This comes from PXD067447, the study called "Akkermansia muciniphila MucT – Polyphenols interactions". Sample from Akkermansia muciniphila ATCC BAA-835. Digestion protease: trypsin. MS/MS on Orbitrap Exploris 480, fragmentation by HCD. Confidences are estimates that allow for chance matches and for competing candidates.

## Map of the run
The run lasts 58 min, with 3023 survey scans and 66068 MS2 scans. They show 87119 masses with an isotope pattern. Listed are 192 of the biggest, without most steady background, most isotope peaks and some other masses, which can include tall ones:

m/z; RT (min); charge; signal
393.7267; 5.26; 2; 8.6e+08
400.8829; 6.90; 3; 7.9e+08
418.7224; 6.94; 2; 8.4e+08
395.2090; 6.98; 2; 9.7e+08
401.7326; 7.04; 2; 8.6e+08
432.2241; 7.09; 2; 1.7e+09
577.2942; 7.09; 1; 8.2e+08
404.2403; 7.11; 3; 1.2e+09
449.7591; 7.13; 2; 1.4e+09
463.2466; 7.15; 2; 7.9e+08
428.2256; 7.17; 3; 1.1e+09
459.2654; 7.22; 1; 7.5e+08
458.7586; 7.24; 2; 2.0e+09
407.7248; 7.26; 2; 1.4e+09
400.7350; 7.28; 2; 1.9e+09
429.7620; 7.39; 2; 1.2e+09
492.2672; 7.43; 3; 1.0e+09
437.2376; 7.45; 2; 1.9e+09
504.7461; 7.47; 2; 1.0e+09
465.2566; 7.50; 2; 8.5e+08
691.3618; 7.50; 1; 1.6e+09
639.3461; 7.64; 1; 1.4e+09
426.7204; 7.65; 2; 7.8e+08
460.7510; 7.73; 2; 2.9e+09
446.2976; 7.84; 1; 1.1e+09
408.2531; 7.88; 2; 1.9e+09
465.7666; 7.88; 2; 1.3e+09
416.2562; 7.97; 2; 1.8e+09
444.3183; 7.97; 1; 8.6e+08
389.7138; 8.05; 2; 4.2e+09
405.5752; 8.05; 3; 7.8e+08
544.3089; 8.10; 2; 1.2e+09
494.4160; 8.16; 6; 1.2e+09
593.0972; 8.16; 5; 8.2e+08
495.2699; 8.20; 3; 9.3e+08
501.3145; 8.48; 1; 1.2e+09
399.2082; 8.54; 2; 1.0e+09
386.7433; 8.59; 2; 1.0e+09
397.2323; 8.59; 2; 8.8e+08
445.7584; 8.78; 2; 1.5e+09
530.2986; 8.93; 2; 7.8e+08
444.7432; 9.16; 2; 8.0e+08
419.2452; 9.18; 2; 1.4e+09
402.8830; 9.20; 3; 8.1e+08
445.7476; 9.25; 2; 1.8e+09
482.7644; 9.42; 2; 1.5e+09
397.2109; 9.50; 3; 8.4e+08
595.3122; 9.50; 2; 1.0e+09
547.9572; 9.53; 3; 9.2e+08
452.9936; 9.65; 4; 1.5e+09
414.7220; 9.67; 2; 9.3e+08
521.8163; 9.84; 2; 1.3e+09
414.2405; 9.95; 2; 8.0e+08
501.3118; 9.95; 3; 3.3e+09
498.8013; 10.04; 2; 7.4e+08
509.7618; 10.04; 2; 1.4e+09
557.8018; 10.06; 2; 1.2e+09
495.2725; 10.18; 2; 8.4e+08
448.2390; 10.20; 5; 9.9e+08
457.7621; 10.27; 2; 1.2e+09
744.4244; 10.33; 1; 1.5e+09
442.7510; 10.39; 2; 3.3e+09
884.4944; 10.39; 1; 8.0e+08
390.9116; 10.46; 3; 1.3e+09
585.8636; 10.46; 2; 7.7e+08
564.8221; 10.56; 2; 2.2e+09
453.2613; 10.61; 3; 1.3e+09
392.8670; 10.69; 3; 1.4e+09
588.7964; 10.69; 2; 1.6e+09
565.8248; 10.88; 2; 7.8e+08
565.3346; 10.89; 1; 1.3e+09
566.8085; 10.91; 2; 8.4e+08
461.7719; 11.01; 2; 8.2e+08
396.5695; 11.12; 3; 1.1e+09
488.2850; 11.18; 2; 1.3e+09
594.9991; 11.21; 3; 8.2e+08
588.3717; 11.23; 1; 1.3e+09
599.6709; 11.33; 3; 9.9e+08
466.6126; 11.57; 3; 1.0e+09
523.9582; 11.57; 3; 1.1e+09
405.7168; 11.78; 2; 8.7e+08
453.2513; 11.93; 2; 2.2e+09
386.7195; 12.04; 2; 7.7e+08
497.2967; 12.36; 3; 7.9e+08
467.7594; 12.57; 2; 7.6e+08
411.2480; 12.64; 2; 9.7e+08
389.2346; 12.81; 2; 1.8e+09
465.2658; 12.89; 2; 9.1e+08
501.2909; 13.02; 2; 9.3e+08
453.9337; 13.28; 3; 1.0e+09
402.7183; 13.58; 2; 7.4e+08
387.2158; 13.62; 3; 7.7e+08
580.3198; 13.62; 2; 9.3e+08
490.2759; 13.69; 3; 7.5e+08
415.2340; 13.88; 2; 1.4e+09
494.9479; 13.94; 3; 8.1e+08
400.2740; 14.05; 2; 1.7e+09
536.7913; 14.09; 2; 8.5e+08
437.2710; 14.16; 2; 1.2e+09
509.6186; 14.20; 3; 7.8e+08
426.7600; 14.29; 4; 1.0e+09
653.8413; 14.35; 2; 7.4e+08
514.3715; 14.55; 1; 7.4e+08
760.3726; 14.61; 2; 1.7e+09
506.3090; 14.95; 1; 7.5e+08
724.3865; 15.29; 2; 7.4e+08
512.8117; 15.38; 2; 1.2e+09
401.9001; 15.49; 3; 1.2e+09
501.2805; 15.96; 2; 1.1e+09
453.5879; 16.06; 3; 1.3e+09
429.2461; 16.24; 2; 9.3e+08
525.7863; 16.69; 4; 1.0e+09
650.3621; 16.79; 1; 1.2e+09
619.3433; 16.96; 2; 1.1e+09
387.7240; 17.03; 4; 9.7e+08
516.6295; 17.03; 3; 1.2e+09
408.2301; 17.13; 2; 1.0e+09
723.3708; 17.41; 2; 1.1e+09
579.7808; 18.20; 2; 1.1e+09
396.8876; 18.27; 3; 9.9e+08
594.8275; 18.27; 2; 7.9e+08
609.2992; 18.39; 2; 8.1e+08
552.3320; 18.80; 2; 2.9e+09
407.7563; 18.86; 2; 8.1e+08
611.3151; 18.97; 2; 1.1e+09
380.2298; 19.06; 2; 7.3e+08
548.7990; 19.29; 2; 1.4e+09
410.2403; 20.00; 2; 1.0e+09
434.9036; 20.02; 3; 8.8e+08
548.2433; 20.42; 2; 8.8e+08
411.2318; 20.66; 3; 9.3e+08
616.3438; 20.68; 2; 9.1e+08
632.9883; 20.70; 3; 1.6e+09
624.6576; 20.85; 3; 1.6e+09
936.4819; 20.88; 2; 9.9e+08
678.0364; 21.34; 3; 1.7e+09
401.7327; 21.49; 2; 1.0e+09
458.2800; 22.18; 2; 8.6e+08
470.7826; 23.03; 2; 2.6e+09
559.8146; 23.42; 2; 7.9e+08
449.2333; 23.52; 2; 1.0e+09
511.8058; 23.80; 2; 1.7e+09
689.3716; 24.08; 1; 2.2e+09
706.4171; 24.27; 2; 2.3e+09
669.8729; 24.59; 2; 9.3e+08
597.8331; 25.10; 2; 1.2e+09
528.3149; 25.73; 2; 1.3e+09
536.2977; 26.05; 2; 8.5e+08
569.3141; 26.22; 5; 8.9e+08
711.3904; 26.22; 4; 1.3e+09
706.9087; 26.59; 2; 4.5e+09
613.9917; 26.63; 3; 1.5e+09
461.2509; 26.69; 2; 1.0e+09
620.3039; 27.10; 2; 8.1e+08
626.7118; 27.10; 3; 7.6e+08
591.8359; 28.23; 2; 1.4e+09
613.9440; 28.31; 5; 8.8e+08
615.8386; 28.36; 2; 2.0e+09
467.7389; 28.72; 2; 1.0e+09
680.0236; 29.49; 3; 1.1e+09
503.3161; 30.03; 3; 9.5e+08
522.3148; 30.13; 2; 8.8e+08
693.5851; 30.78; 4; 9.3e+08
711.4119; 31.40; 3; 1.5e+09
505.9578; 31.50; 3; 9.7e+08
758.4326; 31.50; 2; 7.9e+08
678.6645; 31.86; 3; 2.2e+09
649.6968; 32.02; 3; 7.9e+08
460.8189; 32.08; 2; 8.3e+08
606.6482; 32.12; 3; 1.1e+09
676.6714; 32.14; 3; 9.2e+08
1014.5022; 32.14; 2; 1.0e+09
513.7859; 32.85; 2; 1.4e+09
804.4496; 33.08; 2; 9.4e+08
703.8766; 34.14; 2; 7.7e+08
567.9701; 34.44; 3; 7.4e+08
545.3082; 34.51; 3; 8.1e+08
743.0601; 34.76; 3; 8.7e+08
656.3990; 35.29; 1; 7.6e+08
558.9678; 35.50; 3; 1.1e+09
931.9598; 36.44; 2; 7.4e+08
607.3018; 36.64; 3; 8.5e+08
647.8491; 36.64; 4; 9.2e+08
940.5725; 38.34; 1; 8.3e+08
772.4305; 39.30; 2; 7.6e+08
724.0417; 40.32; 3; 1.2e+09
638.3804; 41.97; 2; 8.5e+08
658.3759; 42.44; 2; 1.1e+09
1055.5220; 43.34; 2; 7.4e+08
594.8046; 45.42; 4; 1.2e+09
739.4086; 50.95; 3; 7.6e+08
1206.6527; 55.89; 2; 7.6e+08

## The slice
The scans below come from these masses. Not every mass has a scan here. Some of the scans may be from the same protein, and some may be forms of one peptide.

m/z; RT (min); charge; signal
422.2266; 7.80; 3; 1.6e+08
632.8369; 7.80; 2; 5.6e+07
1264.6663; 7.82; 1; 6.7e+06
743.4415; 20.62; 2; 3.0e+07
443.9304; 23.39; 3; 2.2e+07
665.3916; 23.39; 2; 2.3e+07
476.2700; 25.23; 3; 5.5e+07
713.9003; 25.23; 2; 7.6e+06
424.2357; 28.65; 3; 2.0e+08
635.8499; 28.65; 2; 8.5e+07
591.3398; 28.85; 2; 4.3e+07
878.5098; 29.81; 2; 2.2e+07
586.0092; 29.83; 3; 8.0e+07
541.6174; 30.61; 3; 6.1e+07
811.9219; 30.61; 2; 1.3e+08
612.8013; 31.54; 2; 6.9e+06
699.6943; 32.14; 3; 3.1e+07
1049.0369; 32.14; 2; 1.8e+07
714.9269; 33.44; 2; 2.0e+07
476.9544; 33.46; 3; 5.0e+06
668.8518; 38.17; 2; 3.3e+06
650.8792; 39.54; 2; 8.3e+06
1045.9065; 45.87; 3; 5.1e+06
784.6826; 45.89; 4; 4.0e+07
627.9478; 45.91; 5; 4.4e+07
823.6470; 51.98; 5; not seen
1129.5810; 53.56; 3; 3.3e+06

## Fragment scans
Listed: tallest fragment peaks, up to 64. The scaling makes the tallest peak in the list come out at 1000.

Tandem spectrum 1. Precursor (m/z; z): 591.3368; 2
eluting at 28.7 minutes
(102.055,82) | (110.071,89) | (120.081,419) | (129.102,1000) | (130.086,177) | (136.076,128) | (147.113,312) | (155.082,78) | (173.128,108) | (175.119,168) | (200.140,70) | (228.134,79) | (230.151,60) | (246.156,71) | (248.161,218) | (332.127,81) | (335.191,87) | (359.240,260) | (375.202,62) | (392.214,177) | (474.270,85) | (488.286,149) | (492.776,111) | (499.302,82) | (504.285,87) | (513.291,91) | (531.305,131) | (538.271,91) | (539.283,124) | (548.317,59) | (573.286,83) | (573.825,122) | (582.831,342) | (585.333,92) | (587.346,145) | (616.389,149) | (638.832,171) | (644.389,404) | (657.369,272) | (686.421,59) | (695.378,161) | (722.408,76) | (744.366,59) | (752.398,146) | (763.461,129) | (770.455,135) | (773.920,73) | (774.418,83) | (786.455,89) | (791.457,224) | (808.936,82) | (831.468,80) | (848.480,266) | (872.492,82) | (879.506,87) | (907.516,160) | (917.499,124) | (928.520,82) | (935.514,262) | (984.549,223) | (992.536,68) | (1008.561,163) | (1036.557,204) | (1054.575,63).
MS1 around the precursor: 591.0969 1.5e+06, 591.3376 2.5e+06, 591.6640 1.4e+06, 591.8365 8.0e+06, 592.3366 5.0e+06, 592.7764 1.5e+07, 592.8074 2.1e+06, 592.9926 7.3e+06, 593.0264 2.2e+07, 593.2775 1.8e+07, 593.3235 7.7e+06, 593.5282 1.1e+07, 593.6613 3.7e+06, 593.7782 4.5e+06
Peak labels: 175.12 is y1 +R; 246.16 is y2 +A; 499.30 is y5 +PVG; 657.37 is y7 +GT; 770.46 is y8 +I; 928.52 is y10 +GT; 513.29 is y11^2+ +P; 879.51 is b10; 1008.56 is y11-NH3; 504.29 is y11-H2O^2+; 129.10 is a2; 582.83 is precursor-NH3^2+; 228.13 is int VGA
Candidate peptides: {"VGPGTIGTPVGAR": "high"}

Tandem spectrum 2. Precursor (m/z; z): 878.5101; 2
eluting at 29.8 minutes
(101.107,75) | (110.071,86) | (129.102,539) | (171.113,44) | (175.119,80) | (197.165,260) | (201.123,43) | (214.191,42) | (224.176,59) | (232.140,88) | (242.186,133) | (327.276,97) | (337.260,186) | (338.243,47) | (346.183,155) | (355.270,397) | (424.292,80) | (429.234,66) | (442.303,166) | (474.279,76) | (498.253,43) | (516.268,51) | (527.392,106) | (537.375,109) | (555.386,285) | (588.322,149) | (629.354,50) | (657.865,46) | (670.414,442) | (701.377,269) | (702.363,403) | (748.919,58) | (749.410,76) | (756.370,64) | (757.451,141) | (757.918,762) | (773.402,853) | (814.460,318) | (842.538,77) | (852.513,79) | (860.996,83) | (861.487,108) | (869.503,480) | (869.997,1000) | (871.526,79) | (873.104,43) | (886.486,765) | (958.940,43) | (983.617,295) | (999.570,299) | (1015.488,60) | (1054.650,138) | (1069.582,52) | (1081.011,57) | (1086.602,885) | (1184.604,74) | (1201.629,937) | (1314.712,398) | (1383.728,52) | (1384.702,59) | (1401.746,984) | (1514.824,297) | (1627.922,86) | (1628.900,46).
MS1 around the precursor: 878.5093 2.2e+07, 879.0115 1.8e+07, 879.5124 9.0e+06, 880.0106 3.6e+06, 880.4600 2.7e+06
Peak labels: 175.12 is y1 +R; 232.14 is y2 +G; 346.18 is y3 +N; 474.28 is y4 +K; 588.32 is y5 +N; 702.36 is y6 +N; 773.40 is y7 +A; 886.49 is y8 +L; 999.57 is y9 +L; 1086.60 is y10 +S; 1201.63 is y11 +D; 1314.71 is y12 +L; 657.87 is y12^2+; 1401.75 is y13 +S; 701.38 is y13^2+; 1514.82 is y14 +I; 757.92 is y14^2+; 1627.92 is y15 +L; 814.46 is y15^2+; 242.19 is b2 +KL; 355.27 is b3 +I; 442.30 is b4 +S; 555.39 is b5 +L; 670.41 is b6 +D; 757.45 is b7 +S; 983.62 is b9 +LL; 1054.65 is b10 +A; 756.37 is y7-NH3; 1069.58 is y10-NH3; 1184.60 is y11-NH3; 1383.73 is y13-H2O; 748.92 is y14-H2O^2+; 749.41 is y14-NH3^2+; 224.18 is b2-H2O; 337.26 is b3-H2O; 338.24 is b3-NH3; 424.29 is b4-H2O; 537.38 is b5-H2O; 852.51 is b8-H2O; 101.11 is a1; 214.19 is a2; 327.28 is a3; 527.39 is a5; 869.50 is precursor-H2O^2+; 870.00 is precursor-NH3^2+; 201.12 is int IS; 429.23 is int ISLD
Candidate peptides: {"KLISLDSLLANNKNGR": "high"}

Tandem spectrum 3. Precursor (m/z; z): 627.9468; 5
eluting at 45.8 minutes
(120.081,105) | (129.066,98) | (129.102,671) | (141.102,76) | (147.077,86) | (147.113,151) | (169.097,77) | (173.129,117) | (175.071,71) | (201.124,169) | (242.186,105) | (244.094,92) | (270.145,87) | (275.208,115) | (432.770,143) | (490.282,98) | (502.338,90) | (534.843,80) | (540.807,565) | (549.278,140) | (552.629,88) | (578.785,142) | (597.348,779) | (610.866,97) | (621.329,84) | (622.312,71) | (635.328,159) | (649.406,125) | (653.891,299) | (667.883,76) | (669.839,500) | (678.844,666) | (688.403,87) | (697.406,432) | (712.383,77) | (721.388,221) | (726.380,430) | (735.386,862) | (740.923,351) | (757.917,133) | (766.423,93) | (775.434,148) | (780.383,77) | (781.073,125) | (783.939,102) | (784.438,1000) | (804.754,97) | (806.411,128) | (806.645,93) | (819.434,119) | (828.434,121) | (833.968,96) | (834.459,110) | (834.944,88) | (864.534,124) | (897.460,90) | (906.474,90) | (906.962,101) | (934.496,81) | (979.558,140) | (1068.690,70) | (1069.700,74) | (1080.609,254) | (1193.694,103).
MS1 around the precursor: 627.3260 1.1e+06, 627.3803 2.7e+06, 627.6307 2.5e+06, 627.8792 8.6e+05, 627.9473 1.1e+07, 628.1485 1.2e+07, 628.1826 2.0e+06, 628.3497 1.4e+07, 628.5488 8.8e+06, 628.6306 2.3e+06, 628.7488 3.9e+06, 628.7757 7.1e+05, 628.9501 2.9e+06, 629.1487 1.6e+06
Peak labels: 147.11 is y1 +K; 275.21 is y2 +K; 502.34 is y5 +GGL; 649.41 is y6 +F; 864.53 is y8 +SK; 432.77 is y8^2+; 979.56 is y9 +D; 490.28 is y9^2+; 1080.61 is y10 +T; 540.81 is y10^2+; 1193.69 is y11 +L; 597.35 is y11^2+; 653.89 is y12^2+ +L; 697.41 is y13^2+ +S; 740.92 is y14^2+ +S; 784.44 is y15^2+ +S; 833.97 is y16^2+ +V; 242.19 is b2 +LK; 578.79 is b10^2+; 635.33 is b11^2+ +I; 678.84 is b12^2+ +S; 735.39 is b13^2+ +L; 828.43 is b15^2+ +VS; 552.63 is b15^3+; 129.10 is y1-H2O; 688.40 is y13-H2O^2+; 775.43 is y15-H2O^2+; 669.84 is b12-H2O^2+; 726.38 is b13-H2O^2+; 819.43 is b15-H2O^2+; 906.96 is b17-NH3^2+; 147.08 is int SS-CO; 173.13 is int IS-CO; 175.07 is int SS; 201.12 is int IS; 120.08 is immonium F
Candidate peptides: {"LKDLGDVYHDISLVSSSLLTDSKFGGLKK": "high"}

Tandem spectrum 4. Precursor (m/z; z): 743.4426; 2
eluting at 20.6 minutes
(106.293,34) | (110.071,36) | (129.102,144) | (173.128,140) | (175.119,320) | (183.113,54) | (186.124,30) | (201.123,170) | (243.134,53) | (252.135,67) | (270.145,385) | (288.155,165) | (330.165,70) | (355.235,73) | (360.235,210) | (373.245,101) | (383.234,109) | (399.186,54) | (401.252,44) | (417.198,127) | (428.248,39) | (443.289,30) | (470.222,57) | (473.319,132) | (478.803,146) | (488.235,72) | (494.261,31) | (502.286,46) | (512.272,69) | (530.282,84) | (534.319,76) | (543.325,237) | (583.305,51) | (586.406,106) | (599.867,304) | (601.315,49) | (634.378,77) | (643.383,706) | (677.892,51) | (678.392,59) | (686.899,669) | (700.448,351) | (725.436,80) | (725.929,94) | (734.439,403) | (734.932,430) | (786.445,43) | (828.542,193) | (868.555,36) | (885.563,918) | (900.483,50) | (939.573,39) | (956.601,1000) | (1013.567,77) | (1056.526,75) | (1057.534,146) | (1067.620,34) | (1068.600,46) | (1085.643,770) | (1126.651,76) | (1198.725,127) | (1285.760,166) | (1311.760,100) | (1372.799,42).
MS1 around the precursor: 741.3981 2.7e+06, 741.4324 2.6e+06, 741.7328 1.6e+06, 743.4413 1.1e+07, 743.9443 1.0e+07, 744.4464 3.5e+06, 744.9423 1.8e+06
Peak labels: 175.12 is y1 +R; 360.24 is y3 +GK; 473.32 is y4 +L; 586.41 is y5 +L; 700.45 is y6 +N; 828.54 is y7 +K; 885.56 is y8 +G; 443.29 is y8^2+; 956.60 is y9 +A; 478.80 is y9^2+; 1085.64 is y10 +E; 543.33 is y10^2+; 1198.73 is y11 +L; 599.87 is y11^2+; 1285.76 is y12 +S; 643.38 is y12^2+; 1372.80 is y13 +S; 686.90 is y13^2+; 201.12 is b2 +LS; 288.16 is b3 +S; 530.28 is b5 +LE; 601.32 is b6 +A; 900.48 is b9 +GKN; 1013.57 is b10 +L; 1126.65 is b11 +L; 1311.76 is b13 +GK; 939.57 is y9-NH3; 534.32 is y10-H2O^2+; 634.38 is y12-H2O^2+; 677.89 is y13-H2O^2+; 678.39 is y13-NH3^2+; 183.11 is b2-H2O; 270.15 is b3-H2O; 512.27 is b5-H2O; 583.31 is b6-H2O; 173.13 is a2; 502.29 is a5; 734.44 is precursor-H2O^2+; 734.93 is precursor-NH3^2+; 186.12 is int GK; 243.13 is int LE; 330.17 is int SLE; 417.20 is int SSLE
Candidate peptides: {"LSSLEAGKNLLGKR": "high"}

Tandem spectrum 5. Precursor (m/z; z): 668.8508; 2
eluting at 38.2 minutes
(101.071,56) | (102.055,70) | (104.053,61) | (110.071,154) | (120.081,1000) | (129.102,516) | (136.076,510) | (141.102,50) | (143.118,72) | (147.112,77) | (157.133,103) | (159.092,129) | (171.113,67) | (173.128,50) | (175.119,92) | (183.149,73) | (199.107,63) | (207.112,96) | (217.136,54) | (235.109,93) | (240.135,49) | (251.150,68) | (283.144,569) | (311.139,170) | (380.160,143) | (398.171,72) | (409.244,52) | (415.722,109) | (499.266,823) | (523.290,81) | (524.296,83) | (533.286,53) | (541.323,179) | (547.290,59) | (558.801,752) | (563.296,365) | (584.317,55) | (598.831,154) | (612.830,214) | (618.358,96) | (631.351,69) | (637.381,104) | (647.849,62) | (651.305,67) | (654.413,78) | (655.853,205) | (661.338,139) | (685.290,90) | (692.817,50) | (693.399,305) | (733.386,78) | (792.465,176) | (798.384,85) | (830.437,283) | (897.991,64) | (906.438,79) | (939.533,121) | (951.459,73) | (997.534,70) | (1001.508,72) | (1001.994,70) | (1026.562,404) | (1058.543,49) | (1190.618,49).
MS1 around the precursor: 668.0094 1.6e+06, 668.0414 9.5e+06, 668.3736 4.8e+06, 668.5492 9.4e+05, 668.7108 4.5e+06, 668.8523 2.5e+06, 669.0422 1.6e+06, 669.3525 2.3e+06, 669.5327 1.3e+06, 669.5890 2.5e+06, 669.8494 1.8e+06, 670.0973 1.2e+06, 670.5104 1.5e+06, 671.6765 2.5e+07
Peak labels: 147.11 is y1 +K; 409.24 is y3 +YV; 523.29 is y4 +N; 693.40 is y6 +GL; 792.47 is y7 +V; 939.53 is y8 +F; 1026.56 is y9 +S; 311.14 is b2 +FY; 398.17 is b3 +S; 129.10 is y1-H2O; 380.16 is b3-H2O; 283.14 is a2; 120.08 is immonium F; 136.08 is immonium Y
Candidate peptides: {"FYSFVGLNYVK": "high"}

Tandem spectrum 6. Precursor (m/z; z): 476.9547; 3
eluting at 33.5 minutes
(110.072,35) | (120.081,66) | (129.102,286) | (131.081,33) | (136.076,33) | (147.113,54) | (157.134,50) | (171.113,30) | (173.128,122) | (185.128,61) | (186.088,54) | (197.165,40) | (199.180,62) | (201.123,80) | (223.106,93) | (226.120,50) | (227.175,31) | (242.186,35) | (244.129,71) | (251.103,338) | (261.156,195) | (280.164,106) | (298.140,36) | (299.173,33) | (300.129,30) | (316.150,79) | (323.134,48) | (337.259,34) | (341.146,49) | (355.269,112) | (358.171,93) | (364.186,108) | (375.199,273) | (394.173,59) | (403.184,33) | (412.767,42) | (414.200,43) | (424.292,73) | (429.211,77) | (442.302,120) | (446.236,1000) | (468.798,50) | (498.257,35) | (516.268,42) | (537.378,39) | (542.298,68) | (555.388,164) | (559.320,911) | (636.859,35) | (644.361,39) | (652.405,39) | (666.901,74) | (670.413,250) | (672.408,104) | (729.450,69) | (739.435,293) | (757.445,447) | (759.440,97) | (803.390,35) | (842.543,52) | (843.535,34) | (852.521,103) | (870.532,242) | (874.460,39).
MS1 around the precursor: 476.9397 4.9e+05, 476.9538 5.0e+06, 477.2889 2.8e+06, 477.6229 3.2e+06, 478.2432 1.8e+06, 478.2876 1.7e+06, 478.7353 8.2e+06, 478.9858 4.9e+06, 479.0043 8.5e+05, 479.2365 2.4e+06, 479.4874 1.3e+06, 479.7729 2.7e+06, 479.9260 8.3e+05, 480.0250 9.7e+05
Relative to scan 2, the neutral mass is about 327.16 Da lighter. Shared peaks include that scan's b2, b3, b4, b5, b6 and b7. Moved by the same mass: scan 2's y4 to 147.11 (y1 here), y5 to 261.16 (y2 here), y6 to 375.20 (y3 here), y7 to 446.24 (y4 here), y8 to 559.32 (y5 here).
Peak labels: 147.11 is y1 +K; 261.16 is y2 +N; 131.08 is y2^2+; 375.20 is y3 +N; 446.24 is y4 +A; 559.32 is y5 +L; 280.16 is y5^2+; 672.41 is y6 +L; 759.44 is y7 +S; 874.46 is y8 +D; 242.19 is b2 +KL; 355.27 is b3 +I; 442.30 is b4 +S; 555.39 is b5 +L; 670.41 is b6 +D; 757.45 is b7 +S; 870.53 is b8 +L; 129.10 is y1-H2O; 244.13 is y2-NH3; 358.17 is y3-NH3; 429.21 is y4-NH3; 542.30 is y5-NH3; 337.26 is b3-H2O; 424.29 is b4-H2O; 537.38 is b5-H2O; 652.41 is b6-H2O; 739.44 is b7-H2O; 852.52 is b8-H2O; 729.45 is a7; 157.13 is int LA-CO; 173.13 is int IS-CO; 185.13 is int LA; 186.09 is int AN; 199.18 is int LI-CO; 201.12 is int IS; 227.18 is int LI; 298.14 is int SLD-H2O; 299.17 is int LAN; 300.13 is int ANN; 316.15 is int SLD; 403.18 is int SLDS
Candidate peptides: {"KLISLDSLLANNK": "high"}

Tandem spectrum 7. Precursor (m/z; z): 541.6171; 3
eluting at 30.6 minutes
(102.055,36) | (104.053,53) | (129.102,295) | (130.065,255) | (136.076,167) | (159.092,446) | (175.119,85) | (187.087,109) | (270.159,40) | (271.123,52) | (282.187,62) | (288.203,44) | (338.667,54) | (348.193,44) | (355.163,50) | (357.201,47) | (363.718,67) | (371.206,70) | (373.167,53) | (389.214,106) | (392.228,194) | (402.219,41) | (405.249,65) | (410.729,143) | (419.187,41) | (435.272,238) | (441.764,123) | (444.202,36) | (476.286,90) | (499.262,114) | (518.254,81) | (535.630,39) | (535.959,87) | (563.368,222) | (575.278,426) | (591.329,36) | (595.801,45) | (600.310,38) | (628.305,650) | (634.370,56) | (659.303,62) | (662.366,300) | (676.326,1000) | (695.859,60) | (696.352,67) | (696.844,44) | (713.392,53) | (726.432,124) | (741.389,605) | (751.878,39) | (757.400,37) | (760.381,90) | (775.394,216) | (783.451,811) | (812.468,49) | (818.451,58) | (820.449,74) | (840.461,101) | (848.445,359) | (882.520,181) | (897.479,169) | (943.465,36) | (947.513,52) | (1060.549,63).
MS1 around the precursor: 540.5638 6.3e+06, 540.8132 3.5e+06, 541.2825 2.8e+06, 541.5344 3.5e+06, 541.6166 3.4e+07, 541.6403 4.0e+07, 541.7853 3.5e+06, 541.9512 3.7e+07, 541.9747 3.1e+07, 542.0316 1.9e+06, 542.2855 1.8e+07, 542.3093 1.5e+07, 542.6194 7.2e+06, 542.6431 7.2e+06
Peak labels: 389.21 is y3 +NQK; 518.25 is y4 +E; 575.28 is y5 +G; 676.33 is y6 +T; 338.67 is y6^2+; 775.39 is y7 +V; 405.25 is b3 +KYI; 476.29 is b4 +A; 662.37 is b5 +W; 848.45 is b6 +W; 947.51 is b7 +V; 129.10 is y1-H2O; 371.21 is y3-H2O; 659.30 is y6-NH3; 943.47 is y8-H2O; 634.37 is a5; 820.45 is a6; 348.19 is int YIA; 444.20 is int AWW; 102.06 is immonium E; 136.08 is immonium Y; 159.09 is immonium W
Candidate peptides: {"KYIAWWVTGENQK": "high"}
Likely interfering peptide: NRLDELVGYKFIR (3+), giving 175.12 is y1; 288.20 is y2; 435.27 is y3; 499.26 is b4; 563.37 is y4; 628.31 is b5; 726.43 is y5; 741.39 is b6; 783.45 is y6; 840.46 is b7; 882.52 is y7; 897.48 is b8; 1060.55 is b9

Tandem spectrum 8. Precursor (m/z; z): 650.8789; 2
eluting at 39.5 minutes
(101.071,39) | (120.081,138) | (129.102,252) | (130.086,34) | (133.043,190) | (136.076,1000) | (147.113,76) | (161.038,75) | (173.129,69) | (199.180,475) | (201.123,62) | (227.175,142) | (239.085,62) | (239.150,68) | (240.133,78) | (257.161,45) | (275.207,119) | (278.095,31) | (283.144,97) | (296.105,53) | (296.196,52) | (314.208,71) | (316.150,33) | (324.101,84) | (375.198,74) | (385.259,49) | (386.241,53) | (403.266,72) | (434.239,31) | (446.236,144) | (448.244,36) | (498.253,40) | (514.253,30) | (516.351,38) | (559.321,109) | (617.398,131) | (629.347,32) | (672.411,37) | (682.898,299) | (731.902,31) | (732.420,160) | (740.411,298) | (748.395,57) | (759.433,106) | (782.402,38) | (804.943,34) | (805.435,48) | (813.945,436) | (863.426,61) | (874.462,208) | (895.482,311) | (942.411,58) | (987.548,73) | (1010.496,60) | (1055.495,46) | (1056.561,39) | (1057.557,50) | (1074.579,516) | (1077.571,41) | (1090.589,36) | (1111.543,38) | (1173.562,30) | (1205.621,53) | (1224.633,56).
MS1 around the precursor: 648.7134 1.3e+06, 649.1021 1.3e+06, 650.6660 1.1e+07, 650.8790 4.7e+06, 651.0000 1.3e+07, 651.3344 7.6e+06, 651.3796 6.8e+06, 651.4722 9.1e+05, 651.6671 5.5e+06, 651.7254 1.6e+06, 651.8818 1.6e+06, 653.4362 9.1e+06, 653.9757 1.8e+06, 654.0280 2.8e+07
Against scan 6, this peptide measures about 128.10 Da lighter. Shared peaks include scan 6's y1, y3, y4, y5, y6, y7 and y8. Moved by the same mass: that scan's b3 to 227.18 (b2 here), b4 to 314.21 (b3 here), b7 to 629.35 (b6 here).
Peak labels: 147.11 is y1 +K; 375.20 is y3 +NN; 446.24 is y4 +A; 559.32 is y5 +L; 672.41 is y6 +L; 759.43 is y7 +S; 874.46 is y8 +D; 987.55 is y9 +L; 1074.58 is y10 +S; 227.18 is b2 +LI; 314.21 is b3 +S; 629.35 is b6 +LDS; 129.10 is y1-H2O; 130.09 is y1-NH3; 1056.56 is y10-H2O; 1057.56 is y10-NH3; 296.20 is b3-H2O; 199.18 is a2; 316.15 is int SLD
Candidate peptides: {"LISLDSLLANNK": "high"}
Likely interfering peptide: GCYFDLRSIYDTIQKK (3+), giving 161.04 is b2; 275.21 is y2; 324.10 is b3; 403.27 is y3; 516.35 is y4; 617.40 is y5; 732.42 is y6; 895.48 is y7; 942.41 is b8; 1055.50 is b9

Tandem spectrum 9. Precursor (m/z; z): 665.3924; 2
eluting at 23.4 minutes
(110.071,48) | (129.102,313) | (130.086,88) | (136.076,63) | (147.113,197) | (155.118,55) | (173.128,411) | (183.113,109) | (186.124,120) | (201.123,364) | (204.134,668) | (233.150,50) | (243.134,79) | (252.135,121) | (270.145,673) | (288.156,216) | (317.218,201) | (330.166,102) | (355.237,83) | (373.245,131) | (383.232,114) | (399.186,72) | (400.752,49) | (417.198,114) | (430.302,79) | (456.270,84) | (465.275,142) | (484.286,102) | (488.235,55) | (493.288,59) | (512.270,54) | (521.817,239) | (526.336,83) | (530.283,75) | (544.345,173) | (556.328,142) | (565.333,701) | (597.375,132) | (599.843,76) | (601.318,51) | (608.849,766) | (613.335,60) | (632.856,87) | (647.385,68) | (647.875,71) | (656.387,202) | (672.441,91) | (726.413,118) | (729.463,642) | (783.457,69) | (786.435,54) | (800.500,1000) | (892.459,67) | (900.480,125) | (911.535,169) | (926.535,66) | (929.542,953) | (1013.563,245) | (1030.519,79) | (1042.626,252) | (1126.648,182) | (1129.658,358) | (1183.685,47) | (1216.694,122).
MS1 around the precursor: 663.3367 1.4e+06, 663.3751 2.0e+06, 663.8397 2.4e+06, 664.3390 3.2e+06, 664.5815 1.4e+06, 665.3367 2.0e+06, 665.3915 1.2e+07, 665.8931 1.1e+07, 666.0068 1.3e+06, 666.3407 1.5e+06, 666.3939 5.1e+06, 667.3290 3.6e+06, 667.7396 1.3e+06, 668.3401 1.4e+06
Compared with scan 4, this peptide measures about 156.10 Da lighter. Shared peaks include scan 4's b2, b3, b5, b6, b9, b10 and b11. Shifted by that mass: scan 4's y3 to 204.13 (y2 here), y4 to 317.22 (y3 here), y5 to 430.30 (y4 here), y6 to 544.35 (y5 here), y7 to 672.44 (y6 here).
Peak labels: 147.11 is y1 +K; 204.13 is y2 +G; 317.22 is y3 +L; 430.30 is y4 +L; 544.35 is y5 +N; 672.44 is y6 +K; 729.46 is y7 +G; 800.50 is y8 +A; 400.75 is y8^2+; 929.54 is y9 +E; 465.28 is y9^2+; 1042.63 is y10 +L; 521.82 is y10^2+; 1129.66 is y11 +S; 565.33 is y11^2+; 1216.69 is y12 +S; 608.85 is y12^2+; 201.12 is b2 +LS; 288.16 is b3 +S; 530.28 is b5 +LE; 601.32 is b6 +A; 786.44 is b8 +GK; 900.48 is b9 +N; 1013.56 is b10 +L; 1126.65 is b11 +L; 129.10 is y1-H2O; 130.09 is y1-NH3; 186.12 is y2-H2O; 911.54 is y9-H2O; 456.27 is y9-H2O^2+; 556.33 is y11-H2O^2+; 599.84 is y12-H2O^2+; 183.11 is b2-H2O; 270.15 is b3-H2O; 383.23 is b4-H2O; 512.27 is b5-H2O; 173.13 is a2; 656.39 is precursor-H2O^2+; 243.13 is int LE; 330.17 is int SLE; 417.20 is int SSLE
Candidate peptides: {"LSSLEAGKNLLGK": "high"}

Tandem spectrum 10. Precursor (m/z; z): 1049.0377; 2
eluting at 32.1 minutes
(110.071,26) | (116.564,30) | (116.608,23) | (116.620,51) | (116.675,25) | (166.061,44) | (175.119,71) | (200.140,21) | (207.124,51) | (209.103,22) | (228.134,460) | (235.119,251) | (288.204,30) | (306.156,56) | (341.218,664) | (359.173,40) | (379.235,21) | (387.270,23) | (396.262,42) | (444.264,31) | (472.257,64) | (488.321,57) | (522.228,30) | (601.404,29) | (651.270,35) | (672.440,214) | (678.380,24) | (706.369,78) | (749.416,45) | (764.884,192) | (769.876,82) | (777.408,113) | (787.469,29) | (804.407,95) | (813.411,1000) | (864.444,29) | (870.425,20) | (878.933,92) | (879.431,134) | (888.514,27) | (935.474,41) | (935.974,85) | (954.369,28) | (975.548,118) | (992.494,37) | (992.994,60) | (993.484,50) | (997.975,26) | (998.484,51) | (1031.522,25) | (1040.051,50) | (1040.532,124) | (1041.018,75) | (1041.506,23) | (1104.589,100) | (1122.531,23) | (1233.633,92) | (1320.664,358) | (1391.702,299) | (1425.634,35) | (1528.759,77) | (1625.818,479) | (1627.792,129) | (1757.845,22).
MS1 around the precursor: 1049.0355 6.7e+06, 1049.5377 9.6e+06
Peak labels: 175.12 is y1 +R; 288.20 is y2 +L; 387.27 is y3 +V; 488.32 is y4 +T; 601.40 is y5 +L; 672.44 is y6 +A; 787.47 is y7 +D; 888.51 is y8 +T; 975.55 is y9 +S; 1104.59 is y10 +E; 1233.63 is y11 +E; 1320.66 is y12 +S; 1391.70 is y13 +A; 1528.76 is y14 +H; 764.88 is y14^2+; 1625.82 is y15 +P; 813.41 is y15^2+; 878.93 is y16^2+ +M; 935.47 is y17^2+ +L; 992.49 is y18^2+ +N; 228.13 is b2 +IN; 341.22 is b3 +L; 472.26 is b4 +M; 706.37 is b6 +PH; 777.41 is b7 +A; 864.44 is b8 +S; 993.48 is b9 +E; 1122.53 is b10 +E; 1425.63 is b13 +STD; 804.41 is y15-H2O^2+; 870.43 is y16-NH3^2+; 200.14 is a2; 444.26 is a4; 678.38 is a6; 749.42 is a7; 1040.53 is precursor-NH3^2+; 207.12 is int PH-CO; 209.10 is int HA; 235.12 is int PH; 306.16 is int PHA; 359.17 is int NLM; 522.23 is int PHASE; 651.27 is int PHASEE; 110.07 is immonium H; 879.43 is y16^2+ isotope; 935.97 is y17^2+ isotope; 992.99 is y18^2+ isotope
Candidate peptides: {"INLMPHASEESTDALTVLR": "high"}

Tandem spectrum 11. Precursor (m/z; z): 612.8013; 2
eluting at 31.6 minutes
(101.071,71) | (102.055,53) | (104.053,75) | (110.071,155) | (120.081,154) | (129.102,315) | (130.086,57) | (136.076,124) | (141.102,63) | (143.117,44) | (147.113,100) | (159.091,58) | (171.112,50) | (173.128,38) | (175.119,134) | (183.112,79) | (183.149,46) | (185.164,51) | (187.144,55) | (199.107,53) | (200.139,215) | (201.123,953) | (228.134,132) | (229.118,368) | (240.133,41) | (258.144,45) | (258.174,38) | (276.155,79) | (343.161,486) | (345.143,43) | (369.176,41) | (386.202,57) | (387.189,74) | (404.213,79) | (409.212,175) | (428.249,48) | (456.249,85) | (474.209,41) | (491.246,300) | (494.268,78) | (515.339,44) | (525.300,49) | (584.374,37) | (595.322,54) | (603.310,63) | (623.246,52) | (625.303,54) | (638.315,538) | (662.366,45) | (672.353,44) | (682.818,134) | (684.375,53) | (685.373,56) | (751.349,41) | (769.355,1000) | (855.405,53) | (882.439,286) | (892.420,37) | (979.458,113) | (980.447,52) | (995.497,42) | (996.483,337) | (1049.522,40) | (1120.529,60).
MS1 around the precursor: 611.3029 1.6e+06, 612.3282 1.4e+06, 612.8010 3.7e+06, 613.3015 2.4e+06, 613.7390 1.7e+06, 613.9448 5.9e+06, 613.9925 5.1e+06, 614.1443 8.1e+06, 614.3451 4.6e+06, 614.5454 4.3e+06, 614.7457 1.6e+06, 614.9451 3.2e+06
Peak labels: 147.11 is y1 +K; 276.16 is y2 +E; 404.21 is y3 +Q; 491.25 is y4 +S; 638.32 is y5 +F; 769.36 is y6 +M; 882.44 is y7 +I; 996.48 is y8 +N; 229.12 is b2 +DL; 343.16 is b3 +N; 456.25 is b4 +I; 129.10 is y1-H2O; 130.09 is y1-NH3; 258.14 is y2-H2O; 386.20 is y3-H2O; 387.19 is y3-NH3; 751.35 is y6-H2O; 979.46 is y8-NH3; 201.12 is a2; 428.25 is a4; 200.14 is int LN-CO; 228.13 is int LN; 345.14 is int SQE; 101.07 is immonium Q; 102.06 is immonium E; 104.05 is immonium M; 120.08 is immonium F
Candidate peptides: {"DLNIMFSQEK": "high"}

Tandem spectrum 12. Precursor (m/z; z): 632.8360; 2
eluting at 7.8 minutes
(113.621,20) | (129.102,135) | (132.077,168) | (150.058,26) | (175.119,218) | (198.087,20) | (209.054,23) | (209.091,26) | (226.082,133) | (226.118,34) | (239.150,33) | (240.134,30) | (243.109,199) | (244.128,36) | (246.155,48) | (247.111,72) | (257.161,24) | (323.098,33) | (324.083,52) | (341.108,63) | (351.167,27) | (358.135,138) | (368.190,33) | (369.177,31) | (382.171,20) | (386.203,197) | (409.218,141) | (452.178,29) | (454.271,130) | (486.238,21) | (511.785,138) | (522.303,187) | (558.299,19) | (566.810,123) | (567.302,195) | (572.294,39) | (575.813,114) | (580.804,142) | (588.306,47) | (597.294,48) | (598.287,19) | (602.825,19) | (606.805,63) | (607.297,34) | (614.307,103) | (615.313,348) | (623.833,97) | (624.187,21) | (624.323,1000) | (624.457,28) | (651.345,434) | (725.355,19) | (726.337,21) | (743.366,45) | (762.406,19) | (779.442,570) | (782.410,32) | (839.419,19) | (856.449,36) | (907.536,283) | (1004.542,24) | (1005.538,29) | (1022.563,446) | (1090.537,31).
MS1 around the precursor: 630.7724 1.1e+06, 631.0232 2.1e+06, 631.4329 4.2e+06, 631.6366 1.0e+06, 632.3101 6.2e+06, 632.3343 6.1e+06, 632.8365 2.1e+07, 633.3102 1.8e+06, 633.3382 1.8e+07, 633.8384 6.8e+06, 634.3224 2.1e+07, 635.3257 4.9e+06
Peak labels: 175.12 is y1 +R; 246.16 is y2 +A; 409.22 is y3 +Y; 522.30 is y4 +I; 651.35 is y5 +E; 779.44 is y6 +K; 907.54 is y7 +K; 454.27 is y7^2+; 1022.56 is y8 +D; 511.79 is y8^2+; 575.81 is y9^2+ +Q; 243.11 is b2 +NQ; 358.14 is b3 +D; 743.37 is b6 +KKE; 856.45 is b7 +I; 762.41 is y6-NH3; 1004.54 is y8-H2O; 1005.54 is y8-NH3; 566.81 is y9-H2O^2+; 567.30 is y9-NH3^2+; 226.08 is b2-NH3; 341.11 is b3-NH3; 597.29 is b5-NH3; 725.36 is b6-H2O; 726.34 is b6-NH3; 839.42 is b7-NH3; 623.83 is precursor-H2O^2+; 624.32 is precursor-NH3^2+; 244.13 is int DK
Candidate peptides: {"NQDKKEIYAR": "high"}

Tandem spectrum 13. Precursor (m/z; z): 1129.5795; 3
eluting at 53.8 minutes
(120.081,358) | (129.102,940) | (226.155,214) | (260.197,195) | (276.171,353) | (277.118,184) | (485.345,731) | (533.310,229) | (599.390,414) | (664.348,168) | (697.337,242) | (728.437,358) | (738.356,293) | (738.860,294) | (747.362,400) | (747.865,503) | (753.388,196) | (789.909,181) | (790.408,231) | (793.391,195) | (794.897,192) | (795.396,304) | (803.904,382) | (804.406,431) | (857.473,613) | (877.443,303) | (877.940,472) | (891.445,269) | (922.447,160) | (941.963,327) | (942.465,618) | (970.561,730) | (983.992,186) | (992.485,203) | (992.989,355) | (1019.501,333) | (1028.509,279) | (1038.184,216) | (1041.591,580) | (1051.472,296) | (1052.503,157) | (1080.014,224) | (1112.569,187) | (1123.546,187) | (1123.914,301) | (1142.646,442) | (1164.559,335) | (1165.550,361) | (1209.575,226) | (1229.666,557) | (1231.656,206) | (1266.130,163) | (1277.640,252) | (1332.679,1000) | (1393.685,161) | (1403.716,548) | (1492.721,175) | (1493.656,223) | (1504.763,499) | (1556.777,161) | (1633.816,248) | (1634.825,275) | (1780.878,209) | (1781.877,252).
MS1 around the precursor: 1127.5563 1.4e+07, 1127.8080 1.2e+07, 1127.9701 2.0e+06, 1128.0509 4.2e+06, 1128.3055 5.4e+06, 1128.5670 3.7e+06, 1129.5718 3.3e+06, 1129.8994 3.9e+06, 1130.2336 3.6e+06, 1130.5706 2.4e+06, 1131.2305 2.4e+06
Peak labels: 753.39 is y13^2+; 1634.83 is y14 +E; 1266.13 is y23^2+; 1492.72 is y27^2+; 1041.59 is b9; 1164.56 is y21-H2O^2+; 1123.91 is precursor-NH3^3+; 120.08 is immonium F
Candidate peptides: {"RFVPDLQGKPSEAVVEELSKTDEGYKHASK(+42.01)": "very low", "RFVPDLQGKPSEAVVEELSK(+42.01)TDEGYKHASK": "very low", "RFVPDLQGKPSEAVVEELSKTDEGYK(+42.01)HASK": "very low"}
The fragments leave the site open.
Likely interfering peptide: FKKEMEEELLDTLFETACSTALEENPKLK (3+), giving 260.20 is y2; 276.17 is b2; 485.35 is y4; 533.31 is b4; 599.39 is y5; 728.44 is y6; 793.39 is b6; 857.47 is y7; 970.56 is y8; 1142.65 is y10; 1633.82 is y15; 1780.88 is y16

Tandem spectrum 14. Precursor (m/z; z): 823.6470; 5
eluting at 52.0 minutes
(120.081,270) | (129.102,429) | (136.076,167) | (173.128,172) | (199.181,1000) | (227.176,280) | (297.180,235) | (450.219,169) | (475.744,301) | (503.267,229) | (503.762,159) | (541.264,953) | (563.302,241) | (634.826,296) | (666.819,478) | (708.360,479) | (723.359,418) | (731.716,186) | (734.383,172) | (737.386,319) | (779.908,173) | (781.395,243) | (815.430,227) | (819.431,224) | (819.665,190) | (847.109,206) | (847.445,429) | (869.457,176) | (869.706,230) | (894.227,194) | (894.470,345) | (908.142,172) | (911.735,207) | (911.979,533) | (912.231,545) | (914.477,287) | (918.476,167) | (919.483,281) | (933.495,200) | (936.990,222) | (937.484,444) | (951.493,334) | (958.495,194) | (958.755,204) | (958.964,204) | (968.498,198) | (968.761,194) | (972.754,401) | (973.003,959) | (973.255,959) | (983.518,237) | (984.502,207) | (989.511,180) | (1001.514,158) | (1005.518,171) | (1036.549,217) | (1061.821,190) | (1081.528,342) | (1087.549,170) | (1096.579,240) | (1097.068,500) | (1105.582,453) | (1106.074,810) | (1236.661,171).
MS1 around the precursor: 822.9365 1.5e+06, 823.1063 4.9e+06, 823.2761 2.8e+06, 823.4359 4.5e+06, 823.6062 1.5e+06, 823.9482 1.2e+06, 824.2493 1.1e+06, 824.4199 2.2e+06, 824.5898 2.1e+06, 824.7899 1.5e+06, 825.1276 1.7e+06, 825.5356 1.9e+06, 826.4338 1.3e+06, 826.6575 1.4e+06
Peak labels: 450.22 is y4; 563.30 is y5 +L; 937.48 is y9; 1036.55 is y10 +V; 1236.66 is y12 +SL; 227.18 is b2 +LI; 129.10 is y1-H2O; 199.18 is a2; 136.08 is immonium Y
Candidate peptides: {"LISLDSLLANNKNGRLKDLGDVYHDISLVSSSLLTDSK": "low"}

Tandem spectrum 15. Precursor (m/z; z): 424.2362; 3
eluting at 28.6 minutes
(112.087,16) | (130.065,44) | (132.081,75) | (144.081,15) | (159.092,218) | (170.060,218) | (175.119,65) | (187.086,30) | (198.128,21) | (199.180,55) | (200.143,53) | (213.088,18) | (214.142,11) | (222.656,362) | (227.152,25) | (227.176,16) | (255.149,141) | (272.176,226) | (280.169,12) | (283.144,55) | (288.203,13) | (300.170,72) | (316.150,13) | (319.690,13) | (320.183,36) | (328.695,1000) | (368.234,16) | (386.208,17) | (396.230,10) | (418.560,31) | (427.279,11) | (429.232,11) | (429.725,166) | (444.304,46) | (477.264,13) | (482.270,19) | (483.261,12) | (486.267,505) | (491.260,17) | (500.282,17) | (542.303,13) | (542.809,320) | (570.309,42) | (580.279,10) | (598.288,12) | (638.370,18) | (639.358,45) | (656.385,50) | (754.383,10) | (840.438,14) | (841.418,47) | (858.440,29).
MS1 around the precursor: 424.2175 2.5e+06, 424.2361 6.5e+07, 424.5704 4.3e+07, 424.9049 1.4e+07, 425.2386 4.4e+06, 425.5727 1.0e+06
Peak labels: 175.12 is y1 +R; 444.30 is y3 +LR; 222.66 is y3^2+; 280.17 is y4^2+ +D; 656.39 is y5 +P; 328.70 is y5^2+; 386.21 is y6^2+ +D; 858.44 is y7 +S; 429.73 is y7^2+; 486.27 is y8^2+ +I; 542.81 is y9^2+ +L; 300.17 is b2 +WL; 500.28 is b4 +IS; 427.28 is y3-NH3; 214.14 is y3-NH3^2+; 542.30 is y4-NH3; 638.37 is y5-H2O; 639.36 is y5-NH3; 319.69 is y5-H2O^2+; 320.18 is y5-NH3^2+; 754.38 is y6-NH3; 840.44 is y7-H2O; 841.42 is y7-NH3; 477.26 is y8-H2O^2+; 272.18 is a2; 418.56 is precursor-NH3^3+; 199.18 is int LI-CO; 213.09 is int DP; 227.18 is int LI; 316.15 is int ISD; 429.23 is int LISD; 482.27 is int PDLR; 112.09 is immonium R-NH3; 159.09 is immonium W
Candidate peptides: {"WLISDPDLRR": "high"}

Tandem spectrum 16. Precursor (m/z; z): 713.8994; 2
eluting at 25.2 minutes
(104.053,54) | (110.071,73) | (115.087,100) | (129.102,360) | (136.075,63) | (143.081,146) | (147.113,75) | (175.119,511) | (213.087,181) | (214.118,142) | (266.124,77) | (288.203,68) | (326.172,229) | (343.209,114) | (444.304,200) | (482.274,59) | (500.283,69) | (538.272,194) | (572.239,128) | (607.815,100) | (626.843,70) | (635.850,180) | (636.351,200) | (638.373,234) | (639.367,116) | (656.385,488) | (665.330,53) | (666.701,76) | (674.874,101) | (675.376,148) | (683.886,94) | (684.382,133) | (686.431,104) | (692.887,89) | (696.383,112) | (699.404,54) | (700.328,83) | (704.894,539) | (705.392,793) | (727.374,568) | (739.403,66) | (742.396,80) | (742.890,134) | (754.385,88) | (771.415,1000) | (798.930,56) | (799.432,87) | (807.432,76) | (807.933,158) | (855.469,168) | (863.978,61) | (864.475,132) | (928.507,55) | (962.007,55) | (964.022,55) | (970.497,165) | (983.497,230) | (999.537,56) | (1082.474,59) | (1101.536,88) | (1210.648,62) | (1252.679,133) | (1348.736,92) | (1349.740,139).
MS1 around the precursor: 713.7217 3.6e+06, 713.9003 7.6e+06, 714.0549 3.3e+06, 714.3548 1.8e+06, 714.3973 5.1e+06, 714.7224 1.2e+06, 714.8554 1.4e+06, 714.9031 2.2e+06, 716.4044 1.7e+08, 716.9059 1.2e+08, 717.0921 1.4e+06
Relative to scan 15, this peptide measures about 156.10 Da heavier. Shared peaks include scan 15's y1 and y3. Moved by the same mass: that scan's b4 to 656.39 (b5 here).
Peak labels: 175.12 is y1 +R; 444.30 is y3 +LR; 635.85 is y10^2+; 656.39 is b5; 771.42 is b6 +D; 983.50 is b8 +PD; 1252.68 is b10 +LR; 626.84 is b10^2+; 638.37 is b5-H2O; 639.37 is b5-NH3; 754.39 is b6-NH3; 704.89 is precursor-H2O^2+; 705.39 is precursor-NH3^2+; 213.09 is int DP; 326.17 is int PDL; 482.27 is int PDLR; 500.28 is int WLIS; 636.35 is y10^2+ isotope
Candidate peptides: {"RWLISDPDLRR": "high"}

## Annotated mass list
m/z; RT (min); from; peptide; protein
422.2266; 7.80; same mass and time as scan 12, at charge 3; NQDKKEIYAR; Verru_Chthon cassette protein A (B2ULX2)
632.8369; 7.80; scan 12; NQDKKEIYAR; Verru_Chthon cassette protein A (B2ULX2)
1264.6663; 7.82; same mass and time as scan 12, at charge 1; NQDKKEIYAR; Verru_Chthon cassette protein A (B2ULX2)
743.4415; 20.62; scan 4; LSSLEAGKNLLGKR; Verru_Chthon cassette protein A (B2ULX2)
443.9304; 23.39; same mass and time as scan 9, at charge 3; LSSLEAGKNLLGK; Verru_Chthon cassette protein A (B2ULX2)
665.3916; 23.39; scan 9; LSSLEAGKNLLGK; Verru_Chthon cassette protein A (B2ULX2)
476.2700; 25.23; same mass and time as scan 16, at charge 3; RWLISDPDLRR; Verru_Chthon cassette protein A (B2ULX2)
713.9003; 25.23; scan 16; RWLISDPDLRR; Verru_Chthon cassette protein A (B2ULX2)
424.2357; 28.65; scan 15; WLISDPDLRR; Verru_Chthon cassette protein A (B2ULX2)
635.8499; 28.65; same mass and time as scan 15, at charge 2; WLISDPDLRR; Verru_Chthon cassette protein A (B2ULX2)
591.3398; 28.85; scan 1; VGPGTIGTPVGAR; Verru_Chthon cassette protein A (B2ULX2)
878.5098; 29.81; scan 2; KLISLDSLLANNKNGR; Verru_Chthon cassette protein A (B2ULX2)
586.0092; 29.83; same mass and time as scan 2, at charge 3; KLISLDSLLANNKNGR; Verru_Chthon cassette protein A (B2ULX2)
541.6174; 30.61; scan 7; KYIAWWVTGENQK; Verru_Chthon cassette protein A (B2ULX2)
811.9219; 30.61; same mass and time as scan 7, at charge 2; KYIAWWVTGENQK; Verru_Chthon cassette protein A (B2ULX2)
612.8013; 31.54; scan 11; DLNIMFSQEK; Verru_Chthon cassette protein A (B2ULX2)
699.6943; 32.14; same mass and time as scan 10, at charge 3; INLMPHASEESTDALTVLR; Verru_Chthon cassette protein A (B2ULX2)
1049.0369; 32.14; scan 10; INLMPHASEESTDALTVLR; Verru_Chthon cassette protein A (B2ULX2)
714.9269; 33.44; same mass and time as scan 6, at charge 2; KLISLDSLLANNK; Verru_Chthon cassette protein A (B2ULX2)
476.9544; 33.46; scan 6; KLISLDSLLANNK; Verru_Chthon cassette protein A (B2ULX2)
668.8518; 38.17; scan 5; FYSFVGLNYVK; Verru_Chthon cassette protein A (B2ULX2)
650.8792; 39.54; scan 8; LISLDSLLANNK; Verru_Chthon cassette protein A (B2ULX2)
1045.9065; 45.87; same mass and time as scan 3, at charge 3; LKDLGDVYHDISLVSSSLLTDSKFGGLKK; Verru_Chthon cassette protein A (B2ULX2)
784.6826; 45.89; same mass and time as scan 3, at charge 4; LKDLGDVYHDISLVSSSLLTDSKFGGLKK; Verru_Chthon cassette protein A (B2ULX2)
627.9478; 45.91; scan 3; LKDLGDVYHDISLVSSSLLTDSKFGGLKK; Verru_Chthon cassette protein A (B2ULX2)
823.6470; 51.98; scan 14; LISLDSLLANNKNGRLKDLGDVYHDISLVSSSLLTDSK (uncertain); Verru_Chthon cassette protein A (B2ULX2), if the peptide is right
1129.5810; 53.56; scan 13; RFVPDLQGKPSEAVVEELSKTDEGYKHASK(+42.01) (only a guess); a variant or close relative of Verru_Chthon cassette protein A (B2ULX2), if the peptide is right

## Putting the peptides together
- Scans 1, 2, 3, 4, 5, 6, 7, 8, 9, 10, 11, 12, 15 and 16: 14 peptides of Verru_Chthon cassette protein A (Amuc_0172, B2ULX2). These scans cover residues 136-160, 173-195, 216-228, 231-249, 281-335 and 431-441 of its 1299 residues. Scans 13 and 14 may belong here too.